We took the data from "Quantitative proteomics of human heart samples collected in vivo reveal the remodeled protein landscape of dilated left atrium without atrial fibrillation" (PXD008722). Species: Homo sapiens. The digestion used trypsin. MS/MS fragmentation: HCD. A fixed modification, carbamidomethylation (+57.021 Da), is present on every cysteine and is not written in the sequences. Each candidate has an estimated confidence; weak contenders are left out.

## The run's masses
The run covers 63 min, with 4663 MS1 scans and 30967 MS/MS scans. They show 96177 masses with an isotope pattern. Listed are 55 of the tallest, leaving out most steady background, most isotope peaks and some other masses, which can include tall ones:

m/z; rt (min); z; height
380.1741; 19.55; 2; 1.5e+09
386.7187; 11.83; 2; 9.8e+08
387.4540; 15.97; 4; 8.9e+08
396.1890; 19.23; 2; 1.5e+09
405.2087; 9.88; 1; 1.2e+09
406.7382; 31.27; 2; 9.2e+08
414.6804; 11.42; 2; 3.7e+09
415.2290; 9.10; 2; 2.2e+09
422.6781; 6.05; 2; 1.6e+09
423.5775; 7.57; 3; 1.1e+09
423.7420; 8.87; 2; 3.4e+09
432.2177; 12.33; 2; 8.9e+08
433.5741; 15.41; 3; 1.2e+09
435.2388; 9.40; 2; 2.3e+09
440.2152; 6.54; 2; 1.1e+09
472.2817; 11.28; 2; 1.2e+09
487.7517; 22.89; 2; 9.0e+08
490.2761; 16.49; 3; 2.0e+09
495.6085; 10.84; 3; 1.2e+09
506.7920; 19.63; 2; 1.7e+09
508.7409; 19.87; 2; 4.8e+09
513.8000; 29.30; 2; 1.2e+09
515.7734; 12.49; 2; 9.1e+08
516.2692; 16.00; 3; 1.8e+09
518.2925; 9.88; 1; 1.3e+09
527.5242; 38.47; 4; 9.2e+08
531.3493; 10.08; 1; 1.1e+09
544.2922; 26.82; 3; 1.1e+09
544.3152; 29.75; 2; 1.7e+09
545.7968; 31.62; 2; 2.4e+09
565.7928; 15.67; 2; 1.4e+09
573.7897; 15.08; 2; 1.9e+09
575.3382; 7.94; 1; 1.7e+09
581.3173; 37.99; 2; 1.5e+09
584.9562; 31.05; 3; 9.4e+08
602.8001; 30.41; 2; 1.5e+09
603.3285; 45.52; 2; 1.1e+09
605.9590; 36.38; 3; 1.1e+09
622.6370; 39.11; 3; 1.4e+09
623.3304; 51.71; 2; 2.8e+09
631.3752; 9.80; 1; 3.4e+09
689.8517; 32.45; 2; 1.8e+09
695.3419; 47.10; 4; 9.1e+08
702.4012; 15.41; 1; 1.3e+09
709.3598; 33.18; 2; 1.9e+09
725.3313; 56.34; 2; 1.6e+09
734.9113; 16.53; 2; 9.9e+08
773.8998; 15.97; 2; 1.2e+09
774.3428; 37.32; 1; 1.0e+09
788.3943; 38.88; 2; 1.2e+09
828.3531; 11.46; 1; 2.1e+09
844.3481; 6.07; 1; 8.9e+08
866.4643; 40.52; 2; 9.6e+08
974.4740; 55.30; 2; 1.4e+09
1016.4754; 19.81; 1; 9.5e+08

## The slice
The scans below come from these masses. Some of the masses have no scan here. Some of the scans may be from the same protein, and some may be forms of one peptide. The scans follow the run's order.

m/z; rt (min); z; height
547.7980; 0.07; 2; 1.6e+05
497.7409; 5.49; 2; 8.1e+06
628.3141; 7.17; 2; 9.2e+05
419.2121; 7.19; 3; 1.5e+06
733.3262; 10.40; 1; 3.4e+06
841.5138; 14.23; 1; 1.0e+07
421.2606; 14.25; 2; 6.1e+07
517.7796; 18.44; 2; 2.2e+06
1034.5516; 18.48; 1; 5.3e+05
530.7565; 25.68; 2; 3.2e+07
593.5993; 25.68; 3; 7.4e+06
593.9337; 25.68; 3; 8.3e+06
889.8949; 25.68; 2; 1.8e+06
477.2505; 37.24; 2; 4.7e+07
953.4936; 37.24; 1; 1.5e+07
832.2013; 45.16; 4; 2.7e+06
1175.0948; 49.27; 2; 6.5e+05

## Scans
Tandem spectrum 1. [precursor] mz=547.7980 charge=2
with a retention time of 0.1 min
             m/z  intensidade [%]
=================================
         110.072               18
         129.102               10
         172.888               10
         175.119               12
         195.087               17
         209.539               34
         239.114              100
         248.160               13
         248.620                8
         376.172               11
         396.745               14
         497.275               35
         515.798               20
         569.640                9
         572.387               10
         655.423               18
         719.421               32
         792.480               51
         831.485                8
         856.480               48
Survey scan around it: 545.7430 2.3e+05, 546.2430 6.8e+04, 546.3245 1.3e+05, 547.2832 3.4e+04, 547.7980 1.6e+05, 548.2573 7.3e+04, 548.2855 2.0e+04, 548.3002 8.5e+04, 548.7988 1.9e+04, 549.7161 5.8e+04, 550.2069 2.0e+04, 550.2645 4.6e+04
Proposed sequence: THHM(ox)GVIRK - secure, 99%
Source protein: Iron-sulfur cluster assembly factor IBA57, mitochondrial (IBA57, Q5T440)
Ion assignments: 110.072: imm(H) | 129.102: y1-18 | 239.114: b2 | 376.172: b3 | 497.275: y8^2 | 515.798: precursor-64^2 | 572.387: y5 | 655.423: y6-64 | 719.421: y6 | 792.480: y7-64 | 856.480: y7

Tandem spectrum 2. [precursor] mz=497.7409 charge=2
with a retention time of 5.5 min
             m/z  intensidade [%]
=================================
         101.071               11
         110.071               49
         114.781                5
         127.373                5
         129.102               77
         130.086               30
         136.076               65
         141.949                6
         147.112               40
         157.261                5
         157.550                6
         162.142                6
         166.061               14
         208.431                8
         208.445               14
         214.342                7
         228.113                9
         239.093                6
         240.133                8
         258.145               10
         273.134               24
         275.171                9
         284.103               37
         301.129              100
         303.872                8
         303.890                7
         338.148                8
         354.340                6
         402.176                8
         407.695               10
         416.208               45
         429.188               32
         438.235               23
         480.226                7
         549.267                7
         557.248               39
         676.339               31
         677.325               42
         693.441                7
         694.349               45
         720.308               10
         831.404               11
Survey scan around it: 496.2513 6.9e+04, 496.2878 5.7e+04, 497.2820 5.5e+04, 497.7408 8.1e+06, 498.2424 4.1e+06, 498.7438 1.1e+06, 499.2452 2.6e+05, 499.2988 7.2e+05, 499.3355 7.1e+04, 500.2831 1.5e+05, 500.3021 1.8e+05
Proposed sequence: YHQQYQK - secure, 99%
Source protein: Nebulin-related-anchoring protein (NRAP, Q86VF7)
Ion assignments: 101.071: imm(Q) | 110.071: imm(H) | 129.102: y1-18 | 130.086: y1-17 | 136.076: imm(Y) | 147.112: y1 | 258.145: y2-17 | 273.134: a2 | 275.171: y2 | 301.129: b2 | 407.695: y6-17^2 | 416.208: y6^2 | 429.188: b3 | 438.235: y3 | 549.267: y4-17 | 557.248: b4 | 677.325: y5-17 | 694.349: y5 | 720.308: b5 | 831.404: y6

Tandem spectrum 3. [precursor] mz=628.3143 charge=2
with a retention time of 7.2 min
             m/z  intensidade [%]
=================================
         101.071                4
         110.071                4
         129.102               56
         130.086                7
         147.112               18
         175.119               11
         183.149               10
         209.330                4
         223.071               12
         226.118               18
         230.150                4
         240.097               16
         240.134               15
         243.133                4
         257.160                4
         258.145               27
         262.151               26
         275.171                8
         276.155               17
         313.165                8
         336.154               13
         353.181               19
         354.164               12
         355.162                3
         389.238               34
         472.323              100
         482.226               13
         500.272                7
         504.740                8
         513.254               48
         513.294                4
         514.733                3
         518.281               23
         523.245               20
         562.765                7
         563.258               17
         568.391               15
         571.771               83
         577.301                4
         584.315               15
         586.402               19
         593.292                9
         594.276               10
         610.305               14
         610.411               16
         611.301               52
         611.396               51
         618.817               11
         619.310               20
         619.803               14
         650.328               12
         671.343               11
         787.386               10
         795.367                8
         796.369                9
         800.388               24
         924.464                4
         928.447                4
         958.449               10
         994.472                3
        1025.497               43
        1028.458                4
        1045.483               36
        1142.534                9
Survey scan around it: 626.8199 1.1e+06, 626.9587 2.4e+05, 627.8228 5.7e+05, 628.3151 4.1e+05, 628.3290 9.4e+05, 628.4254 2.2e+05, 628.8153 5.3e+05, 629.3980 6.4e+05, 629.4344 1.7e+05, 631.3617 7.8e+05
Proposed sequence: LPSGNHMKESR - secure, 99%
Source protein: Cell surface glycoprotein MUC18 (MCAM, P43121)
Ion assignments: 110.071: imm(H) | 175.119: y1 | 183.149: a2 | 262.151: y2 | 514.733: y9-17^2 | 523.245: y9^2 | 562.765: y10-18^2 | 563.258: y10-17^2 | 571.771: y10^2 | 619.310: precursor-18^2 | 619.803: precursor-17^2 | 650.328: y5 | 787.386: y6 | 958.449: y8 | 994.472: b9 | 1028.458: y9-17 | 1045.483: y9 | 1142.534: y10

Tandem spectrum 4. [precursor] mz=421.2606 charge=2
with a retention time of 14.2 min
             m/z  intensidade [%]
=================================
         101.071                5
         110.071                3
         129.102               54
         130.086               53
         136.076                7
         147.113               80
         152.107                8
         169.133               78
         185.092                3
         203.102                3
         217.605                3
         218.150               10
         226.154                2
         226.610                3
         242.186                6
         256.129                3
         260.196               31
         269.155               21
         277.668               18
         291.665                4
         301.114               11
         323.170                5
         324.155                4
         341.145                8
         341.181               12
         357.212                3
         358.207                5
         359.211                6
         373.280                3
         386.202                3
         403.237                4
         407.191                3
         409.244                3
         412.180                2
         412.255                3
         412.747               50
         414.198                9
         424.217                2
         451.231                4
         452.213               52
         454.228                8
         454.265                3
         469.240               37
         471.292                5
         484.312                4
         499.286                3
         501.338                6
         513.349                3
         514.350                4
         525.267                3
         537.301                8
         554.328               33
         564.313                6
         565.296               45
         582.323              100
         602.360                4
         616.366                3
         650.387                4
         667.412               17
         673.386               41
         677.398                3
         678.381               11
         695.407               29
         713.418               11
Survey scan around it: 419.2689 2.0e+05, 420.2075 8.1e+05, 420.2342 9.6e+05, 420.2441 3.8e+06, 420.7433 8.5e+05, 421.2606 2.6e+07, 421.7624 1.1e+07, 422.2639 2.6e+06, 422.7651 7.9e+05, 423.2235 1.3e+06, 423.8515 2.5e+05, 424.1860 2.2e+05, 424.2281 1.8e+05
Proposed sequence: KPDQLIK - secure, 99%
Source protein: ATP-citrate synthase (ACLY, P53396) (or a close relative)
Ion assignments: 101.071: imm(Q) | 129.102: y1-18 | 130.086: y1-17 | 147.113: y1 | 226.154: b2 | 226.610: b4-17^2 | 242.186: y2-18 | 260.196: y2 | 291.665: b5^2 | 323.170: b3-18 | 324.155: b3-17 | 341.145: int. PDQ | 341.181: b3 | 357.212: y6^2 | 373.280: y3 | 412.255: precursor-18^2 | 412.747: precursor-17^2 | 451.231: b4-18 | 452.213: b4-17 | 454.228: int. PDQL | 469.240: b4 | 484.312: y4-17 | 501.338: y4 | 554.328: a5 | 564.313: b5-18 | 565.296: b5-17 | 582.323: b5 | 616.366: y5 | 667.412: a6 | 677.398: b6-18 | 678.381: b6-17 | 695.407: b6 | 713.418: y6

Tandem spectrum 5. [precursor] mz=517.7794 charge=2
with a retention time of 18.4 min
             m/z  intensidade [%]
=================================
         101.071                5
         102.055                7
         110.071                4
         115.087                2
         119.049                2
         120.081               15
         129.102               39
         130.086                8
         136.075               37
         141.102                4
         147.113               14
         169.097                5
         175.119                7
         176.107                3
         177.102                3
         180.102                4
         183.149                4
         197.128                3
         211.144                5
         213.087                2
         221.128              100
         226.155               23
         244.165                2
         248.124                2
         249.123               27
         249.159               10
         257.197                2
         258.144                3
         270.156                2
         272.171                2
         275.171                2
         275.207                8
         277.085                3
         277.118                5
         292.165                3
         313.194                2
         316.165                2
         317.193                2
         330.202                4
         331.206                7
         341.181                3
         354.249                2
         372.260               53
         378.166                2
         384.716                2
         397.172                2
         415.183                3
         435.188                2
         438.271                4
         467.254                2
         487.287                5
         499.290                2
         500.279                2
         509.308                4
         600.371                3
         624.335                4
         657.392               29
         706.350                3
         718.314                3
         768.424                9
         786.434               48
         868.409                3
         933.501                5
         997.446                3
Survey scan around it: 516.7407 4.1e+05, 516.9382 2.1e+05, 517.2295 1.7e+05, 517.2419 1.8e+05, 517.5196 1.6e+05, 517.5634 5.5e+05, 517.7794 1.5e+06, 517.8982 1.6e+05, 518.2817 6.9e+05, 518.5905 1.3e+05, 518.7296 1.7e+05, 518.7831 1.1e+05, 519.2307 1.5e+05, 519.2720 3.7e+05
Proposed sequence: TFEGIDPKK - secure, 99%
Source protein: Rab GDP dissociation inhibitor beta (GDI2, P50395)
Ion assignments: 102.055: imm(E) | 120.081: imm(F) | 129.102: y1-18 | 130.086: y1-17 | 147.113: y1 | 213.087: int. DP | 221.128: a2 | 226.155: int. PK | 249.123: b2 | 257.197: y2-18 | 275.207: y2 | 277.118: int. FE | 341.181: int. DPK | 354.249: y3-18 | 372.260: y3 | 378.166: b3 | 384.716: y7-18^2 | 415.183: int. EGID | 435.188: b4 | 467.254: y8^2 | 487.287: y4 | 600.371: y5 | 657.392: y6 | 768.424: y7-18 | 786.434: y7 | 933.501: y8

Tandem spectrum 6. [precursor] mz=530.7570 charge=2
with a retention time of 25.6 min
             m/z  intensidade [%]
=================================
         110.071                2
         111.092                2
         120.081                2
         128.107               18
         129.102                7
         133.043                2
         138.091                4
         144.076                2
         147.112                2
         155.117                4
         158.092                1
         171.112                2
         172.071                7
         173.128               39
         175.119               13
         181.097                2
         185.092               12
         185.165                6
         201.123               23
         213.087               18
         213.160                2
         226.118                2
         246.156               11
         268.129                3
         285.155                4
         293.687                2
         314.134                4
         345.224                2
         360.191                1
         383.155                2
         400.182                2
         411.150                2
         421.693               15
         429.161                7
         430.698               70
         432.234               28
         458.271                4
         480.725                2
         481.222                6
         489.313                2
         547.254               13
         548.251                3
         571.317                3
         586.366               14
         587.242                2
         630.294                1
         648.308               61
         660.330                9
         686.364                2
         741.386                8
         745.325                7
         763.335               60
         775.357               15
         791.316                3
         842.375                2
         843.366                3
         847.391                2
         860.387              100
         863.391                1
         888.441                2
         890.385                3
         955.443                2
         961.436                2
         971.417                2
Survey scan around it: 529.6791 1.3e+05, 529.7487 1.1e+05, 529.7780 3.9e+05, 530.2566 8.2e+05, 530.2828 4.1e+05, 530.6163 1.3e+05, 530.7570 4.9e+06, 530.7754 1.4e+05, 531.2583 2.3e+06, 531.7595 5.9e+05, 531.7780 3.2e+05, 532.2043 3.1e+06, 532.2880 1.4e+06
Proposed sequence: VTPDTDWAR - secure, 99%
Source protein: ATP-citrate synthase (ACLY, P53396)
Ion assignments: 158.092: y1-17 | 173.128: a2 | 175.119: y1 | 185.092: int. PD-28 | 201.123: b2 | 213.087: int. PD | 246.156: y2 | 314.134: int. TPD | 421.693: y7-18^2 | 429.161: int. PDTD | 430.698: y7^2 | 432.234: y3 | 481.222: y8^2 | 630.294: y5-18 | 648.308: y5 | 745.325: y6-18 | 763.335: y6 | 842.375: y7-18 | 843.366: y7-17 | 860.387: y7 | 961.436: y8

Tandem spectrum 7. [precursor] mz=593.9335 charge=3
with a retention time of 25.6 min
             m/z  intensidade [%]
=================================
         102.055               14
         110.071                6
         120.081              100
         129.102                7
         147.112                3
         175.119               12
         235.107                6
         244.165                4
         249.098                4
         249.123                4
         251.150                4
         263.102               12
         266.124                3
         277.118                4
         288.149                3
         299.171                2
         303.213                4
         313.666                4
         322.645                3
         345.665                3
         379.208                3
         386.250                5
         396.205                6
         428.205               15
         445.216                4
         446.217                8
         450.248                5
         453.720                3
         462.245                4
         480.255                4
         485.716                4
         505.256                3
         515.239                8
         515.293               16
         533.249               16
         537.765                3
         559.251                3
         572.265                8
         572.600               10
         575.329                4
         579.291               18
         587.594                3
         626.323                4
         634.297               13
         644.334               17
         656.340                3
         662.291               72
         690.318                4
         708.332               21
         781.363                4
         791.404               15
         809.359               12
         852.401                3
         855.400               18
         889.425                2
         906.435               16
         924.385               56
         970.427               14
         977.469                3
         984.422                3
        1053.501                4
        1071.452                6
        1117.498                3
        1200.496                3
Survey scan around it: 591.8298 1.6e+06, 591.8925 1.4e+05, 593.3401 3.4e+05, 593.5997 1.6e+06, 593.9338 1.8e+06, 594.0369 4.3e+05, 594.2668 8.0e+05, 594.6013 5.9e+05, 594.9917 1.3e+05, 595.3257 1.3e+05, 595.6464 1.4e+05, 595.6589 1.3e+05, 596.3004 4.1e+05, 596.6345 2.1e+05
Proposed sequence: RMTGSEFDFEEM(ox)KR with an M+1 precursor - secure, 99%
Source protein: Rab GDP dissociation inhibitor beta (GDI2, P50395)
Ion assignments: 102.055: imm(E) | 120.081: imm(F) | 175.119: y1 | 235.107: int. FD-28 | 249.123: int. EF-28 | 263.102: int. FD | 277.118: int. EF | 288.149: b2 | 303.213: y2 | 322.645: b6-18^2 | 345.665: y5-18^2 | 386.250: y3-64 | 396.205: y6-64^2 | 428.205: y6^2 | 446.217: b4 | 450.248: y3 | 453.720: y7-64^2 | 485.716: y7^2 | 505.256: a5 | 515.239: b5-18 | 515.293: y4-64 | 533.249: b5 | 559.251: y8^2 | 572.265: precursor-64^3 | 572.600: precursor-64^3 13C | 579.291: y4 | 587.594: precursor-18^3 | 634.297: a6 | 644.334: y5-64 | 662.291: b6 | 690.318: y5-18 | 708.332: y5 | 781.363: a7 | 791.404: y6-64 | 809.359: b7 | 855.400: y6 | 906.435: y7-64 | 924.385: b8 | 970.427: y7 | 1053.501: y8-64 | 1071.452: b9 | 1117.498: y8 | 1200.496: b10

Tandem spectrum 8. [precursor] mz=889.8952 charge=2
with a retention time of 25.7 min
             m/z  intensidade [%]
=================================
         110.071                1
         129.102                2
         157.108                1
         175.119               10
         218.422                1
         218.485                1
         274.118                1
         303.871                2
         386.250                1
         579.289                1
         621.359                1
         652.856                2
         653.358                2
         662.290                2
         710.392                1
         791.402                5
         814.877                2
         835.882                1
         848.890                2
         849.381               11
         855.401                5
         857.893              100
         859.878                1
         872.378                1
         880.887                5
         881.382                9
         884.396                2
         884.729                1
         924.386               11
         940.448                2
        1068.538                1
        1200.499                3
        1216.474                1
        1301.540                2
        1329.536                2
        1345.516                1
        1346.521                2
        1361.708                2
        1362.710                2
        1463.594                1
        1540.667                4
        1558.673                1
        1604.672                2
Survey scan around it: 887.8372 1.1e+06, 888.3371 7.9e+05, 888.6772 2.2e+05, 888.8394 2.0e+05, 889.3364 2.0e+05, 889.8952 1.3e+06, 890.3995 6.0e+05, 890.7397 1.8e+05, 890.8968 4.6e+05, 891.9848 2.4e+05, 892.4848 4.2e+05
Proposed sequence: RMTGSEFDFEEM(ox)KR - probable, 90%
Source protein: Rab GDP dissociation inhibitor beta (GDI2, P50395)
Ion assignments: 157.108: y1-18 | 175.119: y1 | 386.250: y3-64 | 579.289: y4 | 662.290: b6 | 791.402: y6-64 | 855.401: y6 | 857.893: precursor-64^2 | 880.887: precursor-18^2 | 881.382: precursor-17^2 | 924.386: b8 | 1200.499: b10 | 1301.540: a11 | 1329.536: b11 | 1540.667: b13-64 | 1558.673: y13-64 | 1604.672: b13

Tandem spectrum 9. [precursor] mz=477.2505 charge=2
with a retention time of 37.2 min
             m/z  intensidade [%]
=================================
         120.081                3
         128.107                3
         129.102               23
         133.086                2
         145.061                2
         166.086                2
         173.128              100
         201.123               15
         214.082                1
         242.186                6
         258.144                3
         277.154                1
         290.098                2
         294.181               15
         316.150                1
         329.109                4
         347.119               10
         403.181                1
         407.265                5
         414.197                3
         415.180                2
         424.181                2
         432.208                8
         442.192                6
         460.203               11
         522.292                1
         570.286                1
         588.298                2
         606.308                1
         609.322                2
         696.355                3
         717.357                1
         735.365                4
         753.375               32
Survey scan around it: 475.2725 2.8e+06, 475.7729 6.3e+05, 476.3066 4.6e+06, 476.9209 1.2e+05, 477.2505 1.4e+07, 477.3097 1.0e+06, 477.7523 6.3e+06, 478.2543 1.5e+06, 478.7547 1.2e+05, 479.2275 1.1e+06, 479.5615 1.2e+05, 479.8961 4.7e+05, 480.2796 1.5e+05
Proposed sequence: SLGSSDLKF - secure, 99%
Source protein: 3-hydroxyisobutyryl-CoA hydrolase, mitochondrial (HIBCH, Q6NVY1)
Ion assignments: 120.081: imm(F) | 145.061: int. GS | 166.086: y1 | 173.128: a2 | 201.123: b2 | 242.186: int. LK | 258.144: b3 | 277.154: y2-17 | 290.098: int. SSD | 294.181: y2 | 316.150: int. SDL | 347.119: int. GSSD | 403.181: int. SSDL | 407.265: y3 | 414.197: b5-18 | 432.208: b5 | 522.292: y4 | 609.322: y5 | 696.355: y6 | 735.365: y7-18 | 753.375: y7

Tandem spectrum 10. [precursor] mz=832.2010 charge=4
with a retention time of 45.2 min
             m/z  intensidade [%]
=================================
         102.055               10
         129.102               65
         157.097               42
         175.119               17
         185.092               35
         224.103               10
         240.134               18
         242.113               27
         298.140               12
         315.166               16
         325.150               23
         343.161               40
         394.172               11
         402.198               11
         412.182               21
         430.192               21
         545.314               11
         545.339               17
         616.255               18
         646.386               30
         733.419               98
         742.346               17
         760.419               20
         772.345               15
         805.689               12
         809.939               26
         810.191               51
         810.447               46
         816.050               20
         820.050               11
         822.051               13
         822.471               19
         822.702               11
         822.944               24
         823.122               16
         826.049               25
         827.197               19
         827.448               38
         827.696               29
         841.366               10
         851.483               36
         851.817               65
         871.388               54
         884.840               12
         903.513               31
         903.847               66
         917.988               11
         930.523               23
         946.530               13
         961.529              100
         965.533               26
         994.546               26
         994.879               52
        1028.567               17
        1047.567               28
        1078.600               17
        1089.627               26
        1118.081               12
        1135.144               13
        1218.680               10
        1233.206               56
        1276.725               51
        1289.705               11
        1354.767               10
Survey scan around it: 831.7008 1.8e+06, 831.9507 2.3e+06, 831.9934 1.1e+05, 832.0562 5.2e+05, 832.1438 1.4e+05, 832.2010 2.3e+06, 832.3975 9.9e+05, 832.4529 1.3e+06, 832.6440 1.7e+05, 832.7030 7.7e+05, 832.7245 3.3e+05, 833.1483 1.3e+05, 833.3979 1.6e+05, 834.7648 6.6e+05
Proposed sequence: SPGTSGEGVSPVITVRPVNVTAEKEVSTGTVLR with an M+2 precursor - secure, 99%
Source protein: Filamin-A-interacting protein 1 (FILIP1, Q7Z7B0)
Ion assignments: 102.055: imm(E) | 157.097: a2 | 175.119: y1 | 185.092: b2 | 224.103: b3-18 | 242.113: b3 | 315.166: a4 | 325.150: b4-18 | 343.161: b4 | 402.198: a5 | 412.182: b5-18 | 430.192: b5 | 545.314: y10^2 | 545.339: y5 | 616.255: b7 | 646.386: y6 | 733.419: y7 | 772.345: b9 | 809.939: y32^4 | 810.191: y32^4 13C | 810.447: y32^4 13C2 | 822.471: y23^3 | 827.197: precursor-18^4 | 827.448: precursor-17^4 | 827.696: precursor-17^4 13C | 841.366: b10-18 | 851.483: y24^3 | 851.817: y24^3 13C | 903.513: y26^3 | 903.847: y26^3 13C | 917.988: b19^2 | 946.530: y27^3 | 961.529: y9 | 965.533: y28^3 | 994.546: y29^3 | 994.879: y29^3 13C | 1078.600: y20^2 | 1089.627: y10 | 1118.081: b23^2 | 1135.144: y21^2 | 1233.206: y23^2 | 1276.725: y24^2 | 1289.705: y12 | 1354.767: y26^2

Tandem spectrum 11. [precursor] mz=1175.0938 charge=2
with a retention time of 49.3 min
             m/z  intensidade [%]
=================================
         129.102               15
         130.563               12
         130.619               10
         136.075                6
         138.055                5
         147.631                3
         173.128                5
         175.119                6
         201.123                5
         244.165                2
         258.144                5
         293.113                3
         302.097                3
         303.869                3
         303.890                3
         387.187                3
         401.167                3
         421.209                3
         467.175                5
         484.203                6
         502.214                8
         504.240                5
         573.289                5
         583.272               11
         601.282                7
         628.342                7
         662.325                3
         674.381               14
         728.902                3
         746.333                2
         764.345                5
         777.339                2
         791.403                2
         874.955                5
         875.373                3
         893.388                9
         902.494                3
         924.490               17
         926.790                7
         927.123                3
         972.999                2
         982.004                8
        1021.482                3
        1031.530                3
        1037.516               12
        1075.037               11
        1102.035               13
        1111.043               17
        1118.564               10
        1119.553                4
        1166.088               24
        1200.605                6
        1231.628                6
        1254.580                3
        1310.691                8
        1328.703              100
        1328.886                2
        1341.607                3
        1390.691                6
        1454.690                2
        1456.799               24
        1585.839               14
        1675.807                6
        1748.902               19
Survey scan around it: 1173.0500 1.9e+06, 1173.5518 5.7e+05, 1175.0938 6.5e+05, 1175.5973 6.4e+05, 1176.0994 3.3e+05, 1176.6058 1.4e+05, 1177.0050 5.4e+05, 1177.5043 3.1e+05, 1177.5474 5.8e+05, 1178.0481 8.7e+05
Proposed sequence: SIGEDVYEKPISELDRLEEK - secure, 99%
Source protein: Filamin-A-interacting protein 1 (FILIP1, Q7Z7B0)
Ion assignments: 129.102: y1-18 | 136.075: imm(Y) | 173.128: a2 | 201.123: b2 | 258.144: b3 | 293.113: int. YE | 302.097: int. GED | 387.187: b4 | 401.167: int. GEDV | 421.209: int. YEK | 484.203: b5-18 | 502.214: b5 | 573.289: a6 | 583.272: b6-18 | 601.282: b6 | 674.381: y5 | 728.902: y12^2 | 746.333: b7-18 | 764.345: b7 | 874.955: y14^2 | 875.373: b8-18 | 893.388: b8 | 902.494: y7 | 924.490: y15^2 | 972.999: b17^2 | 982.004: y16^2 | 1021.482: b9 | 1031.530: y8 | 1037.516: b18^2 | 1075.037: y18^2 | 1102.035: b19^2 | 1118.564: y9 | 1166.088: precursor-18^2 | 1231.628: b11 | 1310.691: y11-18 | 1328.703: y11 | 1456.799: y12 | 1585.839: y13 | 1675.807: b15 | 1748.902: y14

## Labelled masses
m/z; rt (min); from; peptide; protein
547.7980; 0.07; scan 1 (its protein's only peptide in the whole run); THHM(ox)GVIRK; IBA57 (rests on one peptide)
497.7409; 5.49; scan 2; YHQQYQK; NRAP
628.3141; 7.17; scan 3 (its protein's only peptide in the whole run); LPSGNHMKESR; MCAM (rests on one peptide)
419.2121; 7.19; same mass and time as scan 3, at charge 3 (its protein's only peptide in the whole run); LPSGNHMKESR; MCAM (rests on one peptide)
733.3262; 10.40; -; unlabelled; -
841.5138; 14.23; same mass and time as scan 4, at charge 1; KPDQLIK; ACLY (or a close relative)
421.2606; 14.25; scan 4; KPDQLIK; ACLY (or a close relative)
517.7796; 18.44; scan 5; TFEGIDPKK; GDI2
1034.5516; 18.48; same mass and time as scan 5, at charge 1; TFEGIDPKK; GDI2
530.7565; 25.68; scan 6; VTPDTDWAR; ACLY
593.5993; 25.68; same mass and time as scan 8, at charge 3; RMTGSEFDFEEM(ox)KR; GDI2
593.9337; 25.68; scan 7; RMTGSEFDFEEM(ox)KR with an M+1 precursor; GDI2
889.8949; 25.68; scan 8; RMTGSEFDFEEM(ox)KR; GDI2
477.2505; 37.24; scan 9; SLGSSDLKF; HIBCH
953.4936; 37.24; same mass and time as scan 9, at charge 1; SLGSSDLKF; HIBCH
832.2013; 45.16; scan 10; SPGTSGEGVSPVITVRPVNVTAEKEVSTGTVLR with an M+2 precursor; FILIP1
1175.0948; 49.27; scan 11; SIGEDVYEKPISELDRLEEK; FILIP1

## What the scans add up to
- Scans 4 and 6: 2 peptides of ATP-citrate synthase (ACLY, P53396). These scans cover residues 34-42 and 58-64 of its 1101 residues. 1 of the peptides could also come from a close relative.
- Scans 5, 7 and 8: 2 peptides of Rab GDP dissociation inhibitor beta (GDI2, P50395). These scans cover residues 157-165 and 423-436 of its 445 residues.
- Scans 10 and 11: 2 peptides of Filamin-A-interacting protein 1 (FILIP1, Q7Z7B0). These scans cover residues 138-157 and 1078-1110 of its 1213 residues.